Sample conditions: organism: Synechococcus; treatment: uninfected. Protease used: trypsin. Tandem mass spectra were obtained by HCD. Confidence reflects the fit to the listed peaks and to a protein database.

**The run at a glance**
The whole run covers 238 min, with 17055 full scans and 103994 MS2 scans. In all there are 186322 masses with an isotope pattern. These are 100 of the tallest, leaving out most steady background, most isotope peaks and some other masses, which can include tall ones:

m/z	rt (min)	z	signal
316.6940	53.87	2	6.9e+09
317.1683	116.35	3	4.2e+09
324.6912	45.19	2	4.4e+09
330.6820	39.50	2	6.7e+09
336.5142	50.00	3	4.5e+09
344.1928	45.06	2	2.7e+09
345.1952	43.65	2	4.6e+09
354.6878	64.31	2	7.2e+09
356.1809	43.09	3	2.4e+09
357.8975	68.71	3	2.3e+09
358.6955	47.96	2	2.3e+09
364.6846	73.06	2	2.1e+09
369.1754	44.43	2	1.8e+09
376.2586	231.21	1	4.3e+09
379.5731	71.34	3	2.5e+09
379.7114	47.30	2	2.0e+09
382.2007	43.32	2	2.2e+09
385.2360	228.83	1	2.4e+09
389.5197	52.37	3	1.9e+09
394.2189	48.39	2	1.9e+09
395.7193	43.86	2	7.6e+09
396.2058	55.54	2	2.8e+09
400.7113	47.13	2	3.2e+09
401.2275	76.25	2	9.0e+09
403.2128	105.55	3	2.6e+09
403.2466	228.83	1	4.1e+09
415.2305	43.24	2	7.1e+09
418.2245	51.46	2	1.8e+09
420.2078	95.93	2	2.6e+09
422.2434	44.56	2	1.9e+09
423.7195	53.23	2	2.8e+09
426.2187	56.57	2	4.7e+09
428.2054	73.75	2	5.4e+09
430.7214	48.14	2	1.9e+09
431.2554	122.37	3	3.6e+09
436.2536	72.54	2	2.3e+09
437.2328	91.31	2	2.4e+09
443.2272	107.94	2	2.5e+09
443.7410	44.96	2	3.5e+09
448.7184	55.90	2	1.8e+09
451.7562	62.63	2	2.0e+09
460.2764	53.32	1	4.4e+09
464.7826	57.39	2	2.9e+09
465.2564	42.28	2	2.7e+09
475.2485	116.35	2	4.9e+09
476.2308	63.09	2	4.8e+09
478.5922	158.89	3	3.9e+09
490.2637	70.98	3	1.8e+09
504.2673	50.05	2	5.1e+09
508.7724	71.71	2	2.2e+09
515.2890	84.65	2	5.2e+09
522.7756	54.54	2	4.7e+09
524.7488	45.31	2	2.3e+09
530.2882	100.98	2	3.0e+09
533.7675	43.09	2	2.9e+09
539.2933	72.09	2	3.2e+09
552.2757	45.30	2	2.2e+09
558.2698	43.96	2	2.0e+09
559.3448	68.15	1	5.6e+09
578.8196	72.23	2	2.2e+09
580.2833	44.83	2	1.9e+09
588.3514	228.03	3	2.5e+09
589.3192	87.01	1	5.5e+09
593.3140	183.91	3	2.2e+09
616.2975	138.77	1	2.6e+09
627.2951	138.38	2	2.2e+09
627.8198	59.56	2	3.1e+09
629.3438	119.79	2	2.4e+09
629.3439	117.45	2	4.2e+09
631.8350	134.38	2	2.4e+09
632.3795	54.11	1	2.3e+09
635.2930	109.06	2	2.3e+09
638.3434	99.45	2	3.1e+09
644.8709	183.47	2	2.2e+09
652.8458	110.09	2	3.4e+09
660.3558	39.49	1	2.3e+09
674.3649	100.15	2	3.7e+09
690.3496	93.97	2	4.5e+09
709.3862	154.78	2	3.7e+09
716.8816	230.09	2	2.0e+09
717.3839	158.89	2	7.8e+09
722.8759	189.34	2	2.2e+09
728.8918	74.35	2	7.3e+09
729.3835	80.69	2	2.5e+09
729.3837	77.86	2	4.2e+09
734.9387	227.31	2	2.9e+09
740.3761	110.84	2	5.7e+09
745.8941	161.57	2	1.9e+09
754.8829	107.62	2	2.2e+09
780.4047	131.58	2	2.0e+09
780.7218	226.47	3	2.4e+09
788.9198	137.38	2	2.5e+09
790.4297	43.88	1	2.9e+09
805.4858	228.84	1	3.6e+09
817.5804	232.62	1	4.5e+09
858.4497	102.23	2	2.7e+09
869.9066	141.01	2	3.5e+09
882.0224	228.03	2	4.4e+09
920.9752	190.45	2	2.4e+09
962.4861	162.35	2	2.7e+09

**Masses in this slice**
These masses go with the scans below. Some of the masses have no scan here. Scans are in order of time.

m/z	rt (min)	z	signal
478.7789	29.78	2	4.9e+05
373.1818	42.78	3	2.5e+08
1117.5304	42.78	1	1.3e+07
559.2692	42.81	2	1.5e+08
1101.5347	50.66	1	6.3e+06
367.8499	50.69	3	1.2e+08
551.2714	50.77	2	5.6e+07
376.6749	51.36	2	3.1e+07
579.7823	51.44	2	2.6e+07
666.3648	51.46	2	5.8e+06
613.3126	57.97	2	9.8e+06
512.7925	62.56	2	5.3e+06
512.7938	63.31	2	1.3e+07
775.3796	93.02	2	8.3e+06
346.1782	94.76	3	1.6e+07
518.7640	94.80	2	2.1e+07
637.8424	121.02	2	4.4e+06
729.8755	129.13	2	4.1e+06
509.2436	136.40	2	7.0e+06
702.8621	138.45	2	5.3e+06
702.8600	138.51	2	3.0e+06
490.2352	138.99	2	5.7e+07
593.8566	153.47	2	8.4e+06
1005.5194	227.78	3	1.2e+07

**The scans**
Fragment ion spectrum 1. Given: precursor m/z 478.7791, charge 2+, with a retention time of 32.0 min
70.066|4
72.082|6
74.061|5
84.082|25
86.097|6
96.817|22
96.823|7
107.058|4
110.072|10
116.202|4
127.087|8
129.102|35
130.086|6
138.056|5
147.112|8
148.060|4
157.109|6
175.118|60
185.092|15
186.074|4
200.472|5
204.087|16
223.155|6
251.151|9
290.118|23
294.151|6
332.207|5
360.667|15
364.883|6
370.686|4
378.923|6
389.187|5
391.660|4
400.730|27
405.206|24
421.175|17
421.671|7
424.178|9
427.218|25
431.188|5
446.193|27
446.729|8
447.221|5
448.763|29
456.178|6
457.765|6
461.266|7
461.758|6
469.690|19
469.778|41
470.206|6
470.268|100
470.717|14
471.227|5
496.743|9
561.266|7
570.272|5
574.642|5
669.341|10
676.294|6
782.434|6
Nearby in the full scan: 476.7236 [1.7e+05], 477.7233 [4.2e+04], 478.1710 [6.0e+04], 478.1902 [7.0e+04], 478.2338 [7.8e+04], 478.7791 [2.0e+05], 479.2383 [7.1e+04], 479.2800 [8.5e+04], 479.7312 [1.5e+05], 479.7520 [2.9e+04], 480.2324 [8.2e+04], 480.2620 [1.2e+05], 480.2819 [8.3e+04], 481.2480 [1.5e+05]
Hits: unidentified

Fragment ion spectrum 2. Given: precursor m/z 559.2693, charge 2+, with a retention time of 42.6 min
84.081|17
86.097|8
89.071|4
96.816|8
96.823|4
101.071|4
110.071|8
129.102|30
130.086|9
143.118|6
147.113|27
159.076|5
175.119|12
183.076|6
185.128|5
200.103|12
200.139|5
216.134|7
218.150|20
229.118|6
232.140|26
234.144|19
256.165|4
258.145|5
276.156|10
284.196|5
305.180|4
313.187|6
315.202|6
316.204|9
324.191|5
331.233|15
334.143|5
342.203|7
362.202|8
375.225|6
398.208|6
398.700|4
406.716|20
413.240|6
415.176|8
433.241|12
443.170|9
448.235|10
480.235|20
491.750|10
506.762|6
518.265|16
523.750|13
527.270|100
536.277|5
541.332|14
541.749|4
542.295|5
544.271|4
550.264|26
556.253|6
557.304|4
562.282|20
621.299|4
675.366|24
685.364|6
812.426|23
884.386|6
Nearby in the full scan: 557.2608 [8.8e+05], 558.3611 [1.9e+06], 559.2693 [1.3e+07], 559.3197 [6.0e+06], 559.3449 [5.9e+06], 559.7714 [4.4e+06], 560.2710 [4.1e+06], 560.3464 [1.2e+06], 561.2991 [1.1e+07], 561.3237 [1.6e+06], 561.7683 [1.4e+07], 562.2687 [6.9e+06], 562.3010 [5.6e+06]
Hits:
* ASM(+15.99)HLEAGASK, secure
Labelled peaks:
84.081  immonium K-NH3
86.097  immonium L/I
110.071  immonium H
129.102  y1-H2O
130.086  y1-NH3
147.113  y1
159.076  b2
200.103  int(AGA)
216.134  y2-H2O
234.144  y2
305.180  y3
334.143  b6-H2O(2+)
362.202  y4
406.716  y8(2+)
415.176  a4
433.241  y5
443.170  b4
448.235  y9-CH4SO(2+)
480.235  y9(2+)
491.750  y10-CH4SO(2+)
523.750  y10(2+)
527.270  precursor-CH4SO(2+)
544.271  y6-H2O
550.264  precursor-H2O(2+)
556.253  b5
562.282  y6
621.299  b6-CH4SO
675.366  y7
812.426  y8
884.386  b9

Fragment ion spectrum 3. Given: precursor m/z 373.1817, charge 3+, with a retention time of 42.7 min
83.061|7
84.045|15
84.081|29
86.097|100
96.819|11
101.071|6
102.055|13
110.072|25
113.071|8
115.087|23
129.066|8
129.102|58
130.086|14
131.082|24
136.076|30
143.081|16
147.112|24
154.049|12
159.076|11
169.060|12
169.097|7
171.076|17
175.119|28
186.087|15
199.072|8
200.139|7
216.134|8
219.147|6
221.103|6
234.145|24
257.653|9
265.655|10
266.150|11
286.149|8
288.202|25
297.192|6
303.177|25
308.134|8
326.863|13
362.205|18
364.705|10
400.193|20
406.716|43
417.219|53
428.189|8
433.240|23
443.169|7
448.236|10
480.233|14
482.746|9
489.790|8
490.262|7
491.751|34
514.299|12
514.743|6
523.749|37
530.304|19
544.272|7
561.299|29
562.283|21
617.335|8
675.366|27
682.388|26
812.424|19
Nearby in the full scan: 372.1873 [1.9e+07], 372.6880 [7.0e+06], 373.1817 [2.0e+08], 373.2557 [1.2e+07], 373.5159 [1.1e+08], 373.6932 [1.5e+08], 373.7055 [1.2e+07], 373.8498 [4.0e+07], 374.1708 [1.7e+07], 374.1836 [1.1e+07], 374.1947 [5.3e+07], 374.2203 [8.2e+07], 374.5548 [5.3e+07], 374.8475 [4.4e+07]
Same neutral mass as scan 2, at another charge and at about the same time. Shared peaks include scan 2's y4, y5, y6, y7, y8, y8(2+), y9(2+) and y10(2+).
Hits:
* ASM(+15.99)HLEAGASK, secure
Labelled peaks:
84.045  immonium E-H2O
84.081  immonium K-NH3
86.097  immonium L/I
102.055  immonium E
110.072  immonium H
129.102  y1-H2O
130.086  y1-NH3
131.082  a2
147.112  y1
159.076  b2
216.134  y2-H2O
234.145  y2
362.205  y4
406.716  y8(2+)
433.240  y5
443.169  b4
448.236  y9-CH4SO(2+)
480.233  y9(2+)
491.751  y10-CH4SO(2+)
514.743  y10-H2O(2+)
523.749  y10(2+)
544.272  y6-H2O
562.283  y6
675.366  y7
812.424  y8

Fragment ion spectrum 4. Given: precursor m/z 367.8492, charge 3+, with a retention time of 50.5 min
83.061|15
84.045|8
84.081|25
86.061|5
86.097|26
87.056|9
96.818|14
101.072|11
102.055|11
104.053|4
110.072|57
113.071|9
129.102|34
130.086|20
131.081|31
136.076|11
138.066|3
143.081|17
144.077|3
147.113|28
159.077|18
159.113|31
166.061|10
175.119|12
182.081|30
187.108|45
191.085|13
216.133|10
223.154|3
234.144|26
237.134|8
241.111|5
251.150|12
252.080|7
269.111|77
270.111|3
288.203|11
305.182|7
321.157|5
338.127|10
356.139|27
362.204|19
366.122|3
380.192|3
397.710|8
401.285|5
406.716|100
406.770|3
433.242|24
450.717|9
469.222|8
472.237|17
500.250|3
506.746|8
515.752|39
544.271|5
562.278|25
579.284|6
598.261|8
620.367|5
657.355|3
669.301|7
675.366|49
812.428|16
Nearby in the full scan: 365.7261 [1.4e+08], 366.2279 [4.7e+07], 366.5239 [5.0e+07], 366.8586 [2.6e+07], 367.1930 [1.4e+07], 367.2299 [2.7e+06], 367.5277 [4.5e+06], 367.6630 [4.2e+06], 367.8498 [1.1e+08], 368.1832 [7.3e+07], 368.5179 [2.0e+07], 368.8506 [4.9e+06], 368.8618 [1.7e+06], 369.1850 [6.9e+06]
Relative to scan 3, the neutral mass is about 16.00 Da lighter. Recurring here: that scan's y1, y2, y4, y5, y6, y7, y8 and y8(2+). Shifted by that mass, divided by the ion's charge: scan 3's y9(2+) to 472.237, y10(2+) to 515.752.
Hits:
* ASMHLEAGASK, secure
Labelled peaks:
84.045  immonium E-H2O
84.081  immonium K-NH3
86.097  immonium L/I
102.055  immonium E
104.053  immonium M
110.072  immonium H
129.102  y1-H2O
130.086  y1-NH3
131.081  a2
147.113  y1
159.077  b2
216.133  y2-H2O
223.154  int(HL-CO)
234.144  y2
251.150  int(HL)
305.182  y3
338.127  int(SMH-H2O)
356.139  int(SMH)
362.204  y4
380.192  int(HLE)
397.710  y8-H2O(2+)
406.716  y8(2+)
433.242  y5
469.222  int(SMHL)
472.237  y9(2+)
506.746  y10-H2O(2+)
515.752  y10(2+)
544.271  y6-H2O
562.278  y6
657.355  y7-H2O
669.301  b6
675.366  y7
812.428  y8

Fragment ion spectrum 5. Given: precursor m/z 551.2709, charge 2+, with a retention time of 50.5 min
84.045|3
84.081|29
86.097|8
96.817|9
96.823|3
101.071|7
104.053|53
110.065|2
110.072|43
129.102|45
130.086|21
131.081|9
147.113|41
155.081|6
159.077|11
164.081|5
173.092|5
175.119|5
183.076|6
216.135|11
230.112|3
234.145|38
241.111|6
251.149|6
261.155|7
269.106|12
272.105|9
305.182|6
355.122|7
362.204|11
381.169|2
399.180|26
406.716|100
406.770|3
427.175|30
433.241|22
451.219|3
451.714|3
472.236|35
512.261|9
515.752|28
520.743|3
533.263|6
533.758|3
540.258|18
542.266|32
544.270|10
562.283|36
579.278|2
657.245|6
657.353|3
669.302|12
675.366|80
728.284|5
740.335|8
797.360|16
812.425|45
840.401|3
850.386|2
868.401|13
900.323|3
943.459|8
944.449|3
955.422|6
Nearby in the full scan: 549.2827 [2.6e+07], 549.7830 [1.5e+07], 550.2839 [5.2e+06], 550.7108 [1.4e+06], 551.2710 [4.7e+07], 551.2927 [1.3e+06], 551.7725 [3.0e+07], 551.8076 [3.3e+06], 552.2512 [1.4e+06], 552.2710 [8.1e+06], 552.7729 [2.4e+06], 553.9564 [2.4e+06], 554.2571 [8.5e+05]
Same neutral mass as scan 4, at another charge and at about the same time. Shared peaks include scan 4's y4, y5, y6, y7, y8, y8(2+), y9(2+) and y10(2+).
Hits:
* ASMHLEAGASK, secure
Labelled peaks:
84.045  immonium E-H2O
84.081  immonium K-NH3
86.097  immonium L/I
104.053  immonium M
110.072  immonium H
129.102  y1-H2O
130.086  y1-NH3
131.081  a2
147.113  y1
159.077  b2
216.135  y2-H2O
234.145  y2
241.111  int(MH-CO)
251.149  int(HL)
269.106  int(MH)
272.105  b3-H2O
305.182  y3
362.204  y4
399.180  b8(2+)
406.716  y8(2+)
427.175  b4
433.241  y5
472.236  y9(2+)
512.261  a5
515.752  y10(2+)
540.258  b5
542.266  precursor-H2O(2+)
544.270  y6-H2O
562.283  y6
657.353  y7-H2O
669.302  b6
675.366  y7
740.335  b7
797.360  b8
812.425  y8
840.401  a9
850.386  b9-H2O
868.401  b9
943.459  y9
955.422  b10

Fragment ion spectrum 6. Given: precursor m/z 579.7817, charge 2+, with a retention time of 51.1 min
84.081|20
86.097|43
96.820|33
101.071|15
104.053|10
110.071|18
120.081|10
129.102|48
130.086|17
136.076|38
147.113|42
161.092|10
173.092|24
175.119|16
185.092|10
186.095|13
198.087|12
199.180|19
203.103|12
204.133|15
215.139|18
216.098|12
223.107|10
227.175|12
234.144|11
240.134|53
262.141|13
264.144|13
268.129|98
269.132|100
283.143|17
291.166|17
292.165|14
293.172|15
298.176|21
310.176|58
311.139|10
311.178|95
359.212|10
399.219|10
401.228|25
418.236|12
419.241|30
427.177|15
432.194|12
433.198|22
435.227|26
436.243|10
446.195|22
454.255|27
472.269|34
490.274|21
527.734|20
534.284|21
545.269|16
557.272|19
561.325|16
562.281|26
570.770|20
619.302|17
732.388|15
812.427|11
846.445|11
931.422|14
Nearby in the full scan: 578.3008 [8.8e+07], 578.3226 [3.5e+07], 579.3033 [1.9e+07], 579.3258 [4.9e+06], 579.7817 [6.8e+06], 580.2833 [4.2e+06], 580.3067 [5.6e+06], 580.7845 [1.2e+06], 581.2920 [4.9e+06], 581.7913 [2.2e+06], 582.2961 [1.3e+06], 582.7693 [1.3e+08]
Hits:
* (+57.02)-ASMHLEAGASK, outside chance
* ASMHLE(+57.02)AGASK, outside chance
Labelled peaks, assuming the first:
84.081  immonium K-NH3
86.097  immonium L/I
101.071  a1
104.053  immonium M
110.071  immonium H
129.102  y1-H2O
130.086  y1-NH3
147.113  y1
198.087  b2-H2O
216.098  b2
234.144  y2
562.281  y6
570.770  precursor-H2O(2+)
812.427  y8

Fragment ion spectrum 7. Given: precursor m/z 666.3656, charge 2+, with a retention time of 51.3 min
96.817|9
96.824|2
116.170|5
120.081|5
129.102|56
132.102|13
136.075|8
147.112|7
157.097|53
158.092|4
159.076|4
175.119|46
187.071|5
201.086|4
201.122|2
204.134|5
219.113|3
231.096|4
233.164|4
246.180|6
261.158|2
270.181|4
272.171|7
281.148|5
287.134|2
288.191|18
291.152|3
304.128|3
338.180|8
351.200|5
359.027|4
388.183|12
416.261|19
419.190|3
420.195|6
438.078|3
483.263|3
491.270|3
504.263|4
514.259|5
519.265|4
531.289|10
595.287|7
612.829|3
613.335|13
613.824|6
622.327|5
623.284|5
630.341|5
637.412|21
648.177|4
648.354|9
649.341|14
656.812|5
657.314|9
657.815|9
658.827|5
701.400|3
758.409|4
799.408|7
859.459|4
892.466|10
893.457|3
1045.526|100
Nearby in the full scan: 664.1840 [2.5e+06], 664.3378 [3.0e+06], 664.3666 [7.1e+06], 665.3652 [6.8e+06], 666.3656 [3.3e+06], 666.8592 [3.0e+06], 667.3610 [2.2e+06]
Hits: no peptide assigned

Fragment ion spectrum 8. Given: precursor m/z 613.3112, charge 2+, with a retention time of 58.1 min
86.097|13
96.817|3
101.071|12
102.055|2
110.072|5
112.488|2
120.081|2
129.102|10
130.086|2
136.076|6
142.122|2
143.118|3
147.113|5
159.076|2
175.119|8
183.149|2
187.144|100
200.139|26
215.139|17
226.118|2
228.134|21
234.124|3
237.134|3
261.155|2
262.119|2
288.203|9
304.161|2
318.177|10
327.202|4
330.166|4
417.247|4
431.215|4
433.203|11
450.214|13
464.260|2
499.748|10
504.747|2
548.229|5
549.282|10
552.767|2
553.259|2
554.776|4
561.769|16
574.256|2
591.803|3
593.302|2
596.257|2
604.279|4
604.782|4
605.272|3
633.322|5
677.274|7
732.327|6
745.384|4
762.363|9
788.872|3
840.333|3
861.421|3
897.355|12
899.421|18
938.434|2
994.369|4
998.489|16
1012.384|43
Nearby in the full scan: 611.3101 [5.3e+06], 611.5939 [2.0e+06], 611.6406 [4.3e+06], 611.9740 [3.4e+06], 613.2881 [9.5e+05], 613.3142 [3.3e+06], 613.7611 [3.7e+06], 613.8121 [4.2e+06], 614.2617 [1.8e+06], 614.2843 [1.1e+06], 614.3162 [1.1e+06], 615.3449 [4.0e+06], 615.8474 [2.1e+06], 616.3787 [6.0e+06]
Hits:
* (+57.02)-AVVHETDELR, favoured
Labelled peaks:
86.097  immonium L/I
101.071  a1
102.055  immonium E
110.072  immonium H
175.119  y1
200.139  a2
228.134  b2
288.203  y2
327.202  b3
417.247  y3
450.214  y7(2+)
464.260  b4
499.748  y8(2+)
549.282  y9(2+)
593.302  b5
633.322  y5
762.363  y6
899.421  y7
998.489  y8

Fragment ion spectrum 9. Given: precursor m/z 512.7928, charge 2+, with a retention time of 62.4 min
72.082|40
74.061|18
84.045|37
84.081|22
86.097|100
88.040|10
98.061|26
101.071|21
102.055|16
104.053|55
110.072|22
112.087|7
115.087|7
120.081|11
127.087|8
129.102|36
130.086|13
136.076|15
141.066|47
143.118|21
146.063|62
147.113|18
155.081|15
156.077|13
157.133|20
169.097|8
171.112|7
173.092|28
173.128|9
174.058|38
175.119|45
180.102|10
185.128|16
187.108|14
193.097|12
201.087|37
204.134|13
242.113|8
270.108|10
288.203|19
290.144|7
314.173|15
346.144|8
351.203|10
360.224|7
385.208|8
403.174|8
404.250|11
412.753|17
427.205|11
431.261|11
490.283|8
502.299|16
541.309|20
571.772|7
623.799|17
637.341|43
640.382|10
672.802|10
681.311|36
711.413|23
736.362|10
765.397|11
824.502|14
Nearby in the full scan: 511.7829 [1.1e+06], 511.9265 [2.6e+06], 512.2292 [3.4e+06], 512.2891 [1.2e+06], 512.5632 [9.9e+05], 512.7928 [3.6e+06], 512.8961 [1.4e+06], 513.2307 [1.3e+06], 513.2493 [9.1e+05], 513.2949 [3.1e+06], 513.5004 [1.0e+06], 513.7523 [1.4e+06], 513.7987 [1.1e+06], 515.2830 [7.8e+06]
Hits:
* AEIAVH(+57.02)SLK, uncertain
Labelled peaks:
72.082  immonium V
84.045  immonium E-H2O
84.081  immonium K-NH3
86.097  immonium L/I
102.055  immonium E
110.072  immonium H
129.102  y1-H2O
130.086  y1-NH3
147.113  y1
173.092  a2
201.087  b2
314.173  b3
385.208  b4
412.753  y7(2+)
541.309  y4
640.382  y5
711.413  y6
765.397  b7
824.502  y7

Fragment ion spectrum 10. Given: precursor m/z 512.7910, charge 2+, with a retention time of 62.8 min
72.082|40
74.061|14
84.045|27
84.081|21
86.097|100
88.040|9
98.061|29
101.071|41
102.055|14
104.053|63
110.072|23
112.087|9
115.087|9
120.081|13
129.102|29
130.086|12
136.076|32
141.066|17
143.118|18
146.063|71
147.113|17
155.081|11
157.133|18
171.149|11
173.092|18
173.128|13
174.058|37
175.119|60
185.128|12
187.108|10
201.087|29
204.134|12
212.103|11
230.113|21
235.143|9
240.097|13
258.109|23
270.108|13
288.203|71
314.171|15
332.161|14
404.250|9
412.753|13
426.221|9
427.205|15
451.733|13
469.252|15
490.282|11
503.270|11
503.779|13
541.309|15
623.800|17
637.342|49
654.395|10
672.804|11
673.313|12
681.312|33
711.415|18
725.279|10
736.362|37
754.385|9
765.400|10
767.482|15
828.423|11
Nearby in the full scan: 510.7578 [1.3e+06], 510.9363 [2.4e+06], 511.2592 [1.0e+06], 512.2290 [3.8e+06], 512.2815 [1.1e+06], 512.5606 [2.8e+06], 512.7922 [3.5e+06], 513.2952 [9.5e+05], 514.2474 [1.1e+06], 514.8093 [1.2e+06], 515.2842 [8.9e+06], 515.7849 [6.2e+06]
Hits:
* AEIAVH(+57.02)SLK, outside chance
Labelled peaks:
72.082  immonium V
84.045  immonium E-H2O
84.081  immonium K-NH3
86.097  immonium L/I
102.055  immonium E
110.072  immonium H
129.102  y1-H2O
130.086  y1-NH3
147.113  y1
173.092  a2
201.087  b2
314.171  b3
412.753  y7(2+)
541.309  y4
711.415  y6

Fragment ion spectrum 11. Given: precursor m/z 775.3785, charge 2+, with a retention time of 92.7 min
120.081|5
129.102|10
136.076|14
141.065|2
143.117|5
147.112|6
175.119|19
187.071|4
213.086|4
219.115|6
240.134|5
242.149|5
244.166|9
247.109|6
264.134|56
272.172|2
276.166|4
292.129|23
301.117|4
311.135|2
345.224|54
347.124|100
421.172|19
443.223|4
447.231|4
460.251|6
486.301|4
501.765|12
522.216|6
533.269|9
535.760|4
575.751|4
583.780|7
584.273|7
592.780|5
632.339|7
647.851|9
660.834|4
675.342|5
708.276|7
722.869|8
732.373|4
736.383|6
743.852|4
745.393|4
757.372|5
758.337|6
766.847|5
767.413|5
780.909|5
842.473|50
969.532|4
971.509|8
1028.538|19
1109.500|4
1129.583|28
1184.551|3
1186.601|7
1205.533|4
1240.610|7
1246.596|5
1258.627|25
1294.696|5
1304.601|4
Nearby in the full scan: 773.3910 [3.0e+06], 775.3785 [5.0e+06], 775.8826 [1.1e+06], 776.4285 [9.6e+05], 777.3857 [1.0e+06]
Hits:
* (+57.02)-AYETGEPIVQETR, favoured
Labelled peaks:
136.076  immonium Y
175.119  y1
187.071  int(GE)
264.134  a2
276.166  y2
292.129  b2
421.172  b3
522.216  b4
533.269  y4
632.339  y5
842.473  y7
971.509  y8
1028.538  y9
1129.583  y10
1240.610  y11-H2O
1258.627  y11

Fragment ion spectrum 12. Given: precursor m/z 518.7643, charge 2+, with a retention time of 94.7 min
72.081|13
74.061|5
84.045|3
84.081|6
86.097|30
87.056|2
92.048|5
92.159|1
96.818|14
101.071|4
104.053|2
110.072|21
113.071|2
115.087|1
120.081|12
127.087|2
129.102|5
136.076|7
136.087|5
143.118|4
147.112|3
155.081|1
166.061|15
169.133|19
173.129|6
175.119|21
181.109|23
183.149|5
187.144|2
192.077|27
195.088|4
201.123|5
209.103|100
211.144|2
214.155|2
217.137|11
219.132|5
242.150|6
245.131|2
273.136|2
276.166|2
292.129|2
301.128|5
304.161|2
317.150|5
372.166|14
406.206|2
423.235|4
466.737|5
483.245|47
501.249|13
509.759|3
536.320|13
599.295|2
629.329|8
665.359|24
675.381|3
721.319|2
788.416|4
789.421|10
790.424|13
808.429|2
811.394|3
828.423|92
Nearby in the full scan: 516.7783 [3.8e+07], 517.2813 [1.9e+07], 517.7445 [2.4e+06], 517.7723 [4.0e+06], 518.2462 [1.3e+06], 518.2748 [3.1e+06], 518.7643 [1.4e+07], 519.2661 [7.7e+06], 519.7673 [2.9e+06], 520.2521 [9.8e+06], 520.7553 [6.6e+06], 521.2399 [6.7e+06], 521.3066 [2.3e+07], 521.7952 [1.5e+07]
Hits:
* AHYELFTR, secure
Labelled peaks:
74.061  immonium T
84.045  immonium E-H2O
86.097  immonium L/I
110.072  immonium H
120.081  immonium F
136.076  immonium Y
175.119  y1
181.109  a2
209.103  b2
273.136  int(HY-CO)
276.166  y2
301.128  int(HY)
372.166  b3
406.206  y3-NH3
423.235  y3
483.245  y7(2+)
509.759  precursor-H2O(2+)
536.320  y4
665.359  y5
811.394  y6-NH3
828.423  y6

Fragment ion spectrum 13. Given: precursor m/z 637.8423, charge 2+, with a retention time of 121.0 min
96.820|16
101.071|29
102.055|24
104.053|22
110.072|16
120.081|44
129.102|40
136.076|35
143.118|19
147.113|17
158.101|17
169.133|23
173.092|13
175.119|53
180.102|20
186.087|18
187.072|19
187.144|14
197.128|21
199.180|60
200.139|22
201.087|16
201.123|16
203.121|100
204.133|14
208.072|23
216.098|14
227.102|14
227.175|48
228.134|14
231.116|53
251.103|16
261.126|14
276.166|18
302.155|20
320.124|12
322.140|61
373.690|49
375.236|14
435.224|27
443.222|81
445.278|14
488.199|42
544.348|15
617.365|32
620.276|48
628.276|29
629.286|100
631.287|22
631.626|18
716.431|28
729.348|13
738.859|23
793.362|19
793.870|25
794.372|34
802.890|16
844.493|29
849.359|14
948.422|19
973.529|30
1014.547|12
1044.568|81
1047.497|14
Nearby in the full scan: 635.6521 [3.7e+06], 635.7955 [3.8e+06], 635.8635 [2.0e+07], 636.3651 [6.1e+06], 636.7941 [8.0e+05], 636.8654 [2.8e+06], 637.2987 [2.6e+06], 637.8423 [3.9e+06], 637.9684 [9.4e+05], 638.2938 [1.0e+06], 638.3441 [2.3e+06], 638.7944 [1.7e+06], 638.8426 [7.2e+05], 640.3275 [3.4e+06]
Hits:
* MVAEQVELVTR, secure
Labelled peaks:
101.071  immonium Q
102.055  immonium E
104.053  immonium M
175.119  y1
203.121  a2
231.116  b2
276.166  y2
302.155  b3
375.236  y3
617.365  y5
716.431  y6
844.493  y7
973.529  y8
1044.568  y9

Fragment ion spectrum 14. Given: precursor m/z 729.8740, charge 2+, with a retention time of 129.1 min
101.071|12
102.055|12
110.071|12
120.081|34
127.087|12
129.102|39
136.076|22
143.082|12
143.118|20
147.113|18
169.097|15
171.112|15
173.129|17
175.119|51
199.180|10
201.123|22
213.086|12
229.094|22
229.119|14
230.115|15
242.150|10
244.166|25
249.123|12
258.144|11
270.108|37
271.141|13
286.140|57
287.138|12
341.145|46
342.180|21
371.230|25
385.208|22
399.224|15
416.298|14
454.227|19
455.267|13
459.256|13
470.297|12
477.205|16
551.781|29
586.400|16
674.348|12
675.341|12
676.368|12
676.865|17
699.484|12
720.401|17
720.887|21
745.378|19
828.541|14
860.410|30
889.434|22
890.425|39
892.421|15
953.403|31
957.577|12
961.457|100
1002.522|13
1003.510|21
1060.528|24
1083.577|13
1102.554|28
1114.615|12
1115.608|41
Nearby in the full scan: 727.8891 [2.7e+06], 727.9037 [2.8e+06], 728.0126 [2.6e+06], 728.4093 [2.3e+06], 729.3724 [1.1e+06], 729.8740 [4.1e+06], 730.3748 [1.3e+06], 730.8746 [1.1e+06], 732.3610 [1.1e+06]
Hits:
* IGDLVTN(+0.98)ADLAAER, secure
Labelled peaks:
102.055  immonium E
143.118  a2
171.112  b2
175.119  y1
258.144  a3
286.140  b3
287.138  y2-NH3
371.230  a4
385.208  int(GDLV)
399.224  b4
674.348  y6
745.378  y7
860.410  y8
961.457  y9
1060.528  y10

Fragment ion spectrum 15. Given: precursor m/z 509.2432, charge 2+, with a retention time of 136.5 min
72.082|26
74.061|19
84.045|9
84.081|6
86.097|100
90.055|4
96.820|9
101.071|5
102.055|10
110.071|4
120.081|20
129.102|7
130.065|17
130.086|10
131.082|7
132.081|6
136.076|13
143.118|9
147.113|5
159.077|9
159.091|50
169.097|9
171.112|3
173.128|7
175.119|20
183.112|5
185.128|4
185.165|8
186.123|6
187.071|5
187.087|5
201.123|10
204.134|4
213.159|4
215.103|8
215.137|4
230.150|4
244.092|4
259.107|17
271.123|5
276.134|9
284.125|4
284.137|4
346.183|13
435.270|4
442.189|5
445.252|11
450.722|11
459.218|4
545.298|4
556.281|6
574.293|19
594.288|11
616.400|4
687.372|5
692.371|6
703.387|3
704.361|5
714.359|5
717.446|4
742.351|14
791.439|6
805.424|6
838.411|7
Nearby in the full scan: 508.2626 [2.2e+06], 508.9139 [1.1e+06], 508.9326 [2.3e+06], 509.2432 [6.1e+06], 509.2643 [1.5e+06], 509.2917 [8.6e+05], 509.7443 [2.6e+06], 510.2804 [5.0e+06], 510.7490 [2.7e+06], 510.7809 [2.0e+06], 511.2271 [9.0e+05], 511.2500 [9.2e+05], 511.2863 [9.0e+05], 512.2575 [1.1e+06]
Hits:
* (+57.02)-TGDKPWWA, uncertain
* TGD(+57.02)KPWWA, outside chance
* TGDK(+57.02)PWWA, outside chance
Labelled peaks, assuming the first:
74.061  immonium T
84.081  immonium K-NH3
90.055  y1
131.082  a1
159.077  b1
159.091  immonium W
276.134  y2
442.189  b4-NH3
459.218  b4
556.281  b5
687.372  y5
714.359  a6
742.351  b6

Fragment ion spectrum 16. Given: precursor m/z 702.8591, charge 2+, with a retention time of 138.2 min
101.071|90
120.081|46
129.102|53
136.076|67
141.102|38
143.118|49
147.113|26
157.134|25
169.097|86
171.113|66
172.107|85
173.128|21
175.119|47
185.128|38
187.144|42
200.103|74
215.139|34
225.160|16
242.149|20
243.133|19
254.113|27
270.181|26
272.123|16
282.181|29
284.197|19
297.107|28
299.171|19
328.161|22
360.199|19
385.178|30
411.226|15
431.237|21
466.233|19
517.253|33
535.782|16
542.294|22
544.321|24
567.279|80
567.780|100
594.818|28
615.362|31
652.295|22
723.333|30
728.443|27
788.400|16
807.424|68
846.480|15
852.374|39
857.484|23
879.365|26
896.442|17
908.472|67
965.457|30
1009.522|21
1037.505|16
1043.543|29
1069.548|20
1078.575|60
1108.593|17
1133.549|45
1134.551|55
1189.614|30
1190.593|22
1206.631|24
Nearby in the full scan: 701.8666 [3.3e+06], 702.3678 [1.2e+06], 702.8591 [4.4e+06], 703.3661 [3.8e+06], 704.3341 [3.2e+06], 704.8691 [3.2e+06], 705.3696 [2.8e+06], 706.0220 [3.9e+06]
Hits:
* TLM(+15.99)DAELALAGQR, probable
Labelled peaks:
101.071  immonium Q
175.119  y1
187.144  a2
215.139  b2
360.199  y3
431.237  y4
544.321  y5
615.362  y6
728.443  y7
857.484  y8
1043.543  y10
1190.593  y11
Likely also present: GLVPAIEAADAM(+15.99)TK/2 at m/z 701.86, with y1 147.113, b2 171.113, b3 270.181, y4 466.233, y6 652.295, y7 723.333, y8 852.374, y9 965.457, y11 1133.549

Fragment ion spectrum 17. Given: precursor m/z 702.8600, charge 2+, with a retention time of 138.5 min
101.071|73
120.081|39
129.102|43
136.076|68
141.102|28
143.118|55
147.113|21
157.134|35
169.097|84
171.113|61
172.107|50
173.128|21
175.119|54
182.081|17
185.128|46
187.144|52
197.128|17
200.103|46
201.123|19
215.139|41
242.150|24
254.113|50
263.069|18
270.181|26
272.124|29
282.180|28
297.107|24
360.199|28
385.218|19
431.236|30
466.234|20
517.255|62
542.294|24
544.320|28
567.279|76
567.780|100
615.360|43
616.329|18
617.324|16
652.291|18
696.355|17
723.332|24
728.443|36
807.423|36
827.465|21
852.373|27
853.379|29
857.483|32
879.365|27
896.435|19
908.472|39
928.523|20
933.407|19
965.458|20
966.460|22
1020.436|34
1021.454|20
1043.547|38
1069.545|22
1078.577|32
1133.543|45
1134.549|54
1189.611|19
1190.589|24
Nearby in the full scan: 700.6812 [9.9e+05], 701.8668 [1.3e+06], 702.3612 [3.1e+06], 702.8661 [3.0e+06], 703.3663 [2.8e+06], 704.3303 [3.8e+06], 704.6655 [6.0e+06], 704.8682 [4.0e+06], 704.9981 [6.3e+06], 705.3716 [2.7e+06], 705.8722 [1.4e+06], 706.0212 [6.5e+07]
The same precursor as scan 16 and at about the same time. Recurring here: scan 16's y3, y4, y5, y6, y7, y8, y10 and y11.
Hits:
* TLM(+15.99)DAELALAGQR, secure
Labelled peaks:
101.071  immonium Q
175.119  y1
187.144  a2
197.128  b2-H2O
215.139  b2
360.199  y3
431.236  y4
544.320  y5
615.360  y6
728.443  y7
857.483  y8
928.523  y9
1043.547  y10
1190.589  y11

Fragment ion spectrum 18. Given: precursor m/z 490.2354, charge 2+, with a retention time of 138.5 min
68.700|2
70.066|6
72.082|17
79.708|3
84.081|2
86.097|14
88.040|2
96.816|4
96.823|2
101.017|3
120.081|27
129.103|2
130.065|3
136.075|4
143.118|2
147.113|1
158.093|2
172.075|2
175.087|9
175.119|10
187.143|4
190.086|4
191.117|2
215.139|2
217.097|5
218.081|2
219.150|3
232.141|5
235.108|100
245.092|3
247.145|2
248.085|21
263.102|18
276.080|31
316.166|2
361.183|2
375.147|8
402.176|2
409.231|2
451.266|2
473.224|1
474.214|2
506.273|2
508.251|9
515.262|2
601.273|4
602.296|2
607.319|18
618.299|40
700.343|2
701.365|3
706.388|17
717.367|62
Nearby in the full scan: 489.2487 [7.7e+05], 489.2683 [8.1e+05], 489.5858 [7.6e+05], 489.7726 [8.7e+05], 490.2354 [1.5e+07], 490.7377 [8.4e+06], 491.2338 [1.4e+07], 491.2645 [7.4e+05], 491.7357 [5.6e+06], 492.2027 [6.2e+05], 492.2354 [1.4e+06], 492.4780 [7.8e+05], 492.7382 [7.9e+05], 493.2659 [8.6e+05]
Hits: unknown

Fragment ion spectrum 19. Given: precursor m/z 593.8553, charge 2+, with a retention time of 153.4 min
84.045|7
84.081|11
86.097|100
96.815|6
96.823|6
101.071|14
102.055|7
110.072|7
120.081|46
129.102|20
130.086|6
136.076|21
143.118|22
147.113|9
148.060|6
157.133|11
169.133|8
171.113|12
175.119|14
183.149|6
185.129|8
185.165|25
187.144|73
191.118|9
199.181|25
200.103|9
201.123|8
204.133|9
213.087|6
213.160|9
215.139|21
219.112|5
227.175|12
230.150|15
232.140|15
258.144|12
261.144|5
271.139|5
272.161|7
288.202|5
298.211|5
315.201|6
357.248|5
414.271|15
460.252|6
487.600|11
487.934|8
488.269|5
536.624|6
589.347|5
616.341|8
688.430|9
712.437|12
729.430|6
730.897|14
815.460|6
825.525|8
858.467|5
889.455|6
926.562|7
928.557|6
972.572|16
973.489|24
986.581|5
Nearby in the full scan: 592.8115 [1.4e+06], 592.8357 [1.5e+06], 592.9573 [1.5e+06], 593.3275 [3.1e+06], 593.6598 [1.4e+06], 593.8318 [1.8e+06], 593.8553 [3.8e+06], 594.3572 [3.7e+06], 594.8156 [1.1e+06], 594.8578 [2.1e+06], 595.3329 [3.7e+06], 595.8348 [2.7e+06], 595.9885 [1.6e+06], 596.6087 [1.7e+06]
Hits:
* TIGAGVVSKIIE, secure
Labelled peaks:
84.045  immonium E-H2O
84.081  immonium K-NH3
86.097  immonium L/I
102.055  immonium E
148.060  y1
187.144  a2
215.139  b2
261.144  y2
272.161  b3
315.201  int(VSK)
414.271  int(VVSK)
589.347  y5
688.430  y6
926.562  b10
972.572  y10
Likely also present: LVDELEQALR/2 at m/z 593.33, with y1 175.119, b2 213.160, y2 288.202, y5 616.341, y6 729.430, y7 858.467, y8 973.489

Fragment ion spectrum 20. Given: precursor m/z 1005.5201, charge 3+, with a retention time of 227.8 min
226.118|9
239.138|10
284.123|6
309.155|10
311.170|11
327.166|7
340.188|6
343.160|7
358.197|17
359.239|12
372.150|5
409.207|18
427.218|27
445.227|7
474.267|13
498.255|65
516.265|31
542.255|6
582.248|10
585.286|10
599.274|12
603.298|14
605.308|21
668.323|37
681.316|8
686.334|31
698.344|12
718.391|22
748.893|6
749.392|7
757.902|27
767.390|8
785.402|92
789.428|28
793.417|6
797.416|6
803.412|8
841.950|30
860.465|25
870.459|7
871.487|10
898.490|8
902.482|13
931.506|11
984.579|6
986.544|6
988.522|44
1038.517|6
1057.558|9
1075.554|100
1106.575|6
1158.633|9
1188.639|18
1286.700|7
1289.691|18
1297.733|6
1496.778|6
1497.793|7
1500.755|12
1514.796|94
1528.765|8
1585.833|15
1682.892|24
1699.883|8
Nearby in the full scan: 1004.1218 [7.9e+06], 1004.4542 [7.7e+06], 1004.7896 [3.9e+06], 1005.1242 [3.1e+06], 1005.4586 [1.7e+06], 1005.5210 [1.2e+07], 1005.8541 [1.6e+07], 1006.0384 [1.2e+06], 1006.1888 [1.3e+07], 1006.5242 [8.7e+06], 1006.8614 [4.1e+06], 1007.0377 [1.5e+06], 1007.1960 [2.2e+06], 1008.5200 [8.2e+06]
Hits:
* (+42.01)-TLTSASTVVGGLDANAPQTISGAAALMDALR, secure
Labelled peaks:
226.118  int(PQ)
239.138  b2-H2O
309.155  int(PQT-H2O)
327.166  int(PQT)
340.188  b3-H2O
343.160  int(GGLD)
358.197  b3
359.239  y3
372.150  int(DANA)
427.218  b4-H2O
445.227  b4
474.267  y4
498.255  b5-H2O
516.265  b5
585.286  b6-H2O
603.298  b6
605.308  y5
686.334  b7-H2O
718.391  y6
748.893  y15-H2O(2+)
749.392  y15-NH3(2+)
757.902  y15(2+)
785.402  b8-H2O
789.428  y7
793.417  y16(2+)
803.412  b8
860.465  y8
902.482  b9
931.506  y9
988.522  y10
1075.554  y11
1106.575  y23(2+)
1188.639  y12
1289.691  y13
1496.778  y15-H2O
1497.793  y15-H2O M+1
1500.755  b16
1514.796  y15
1585.833  y16
1699.883  y17

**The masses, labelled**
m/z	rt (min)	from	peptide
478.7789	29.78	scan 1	no label
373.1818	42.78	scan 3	ASM(+15.99)HLEAGASK
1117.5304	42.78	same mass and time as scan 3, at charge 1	ASM(+15.99)HLEAGASK
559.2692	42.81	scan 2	ASM(+15.99)HLEAGASK
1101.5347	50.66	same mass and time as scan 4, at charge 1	ASMHLEAGASK
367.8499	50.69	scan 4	ASMHLEAGASK
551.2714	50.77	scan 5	ASMHLEAGASK
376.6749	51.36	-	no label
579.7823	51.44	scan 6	(+57.02)-ASMHLEAGASK (only a guess)
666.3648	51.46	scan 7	no label
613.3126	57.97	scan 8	(+57.02)-AVVHETDELR (uncertain)
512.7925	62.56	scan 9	AEIAVH(+57.02)SLK (only a guess)
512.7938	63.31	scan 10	AEIAVH(+57.02)SLK (only a guess)
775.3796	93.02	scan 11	(+57.02)-AYETGEPIVQETR (uncertain)
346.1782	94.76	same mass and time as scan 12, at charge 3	AHYELFTR
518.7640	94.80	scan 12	AHYELFTR
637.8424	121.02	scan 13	MVAEQVELVTR
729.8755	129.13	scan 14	IGDLVTN(+0.98)ADLAAER
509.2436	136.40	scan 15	(+57.02)-TGDKPWWA (only a guess)
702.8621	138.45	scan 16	TLM(+15.99)DAELALAGQR
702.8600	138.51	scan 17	TLM(+15.99)DAELALAGQR
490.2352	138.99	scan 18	no label
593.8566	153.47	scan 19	TIGAGVVSKIIE
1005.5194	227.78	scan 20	(+42.01)-TLTSASTVVGGLDANAPQTISGAAALMDALR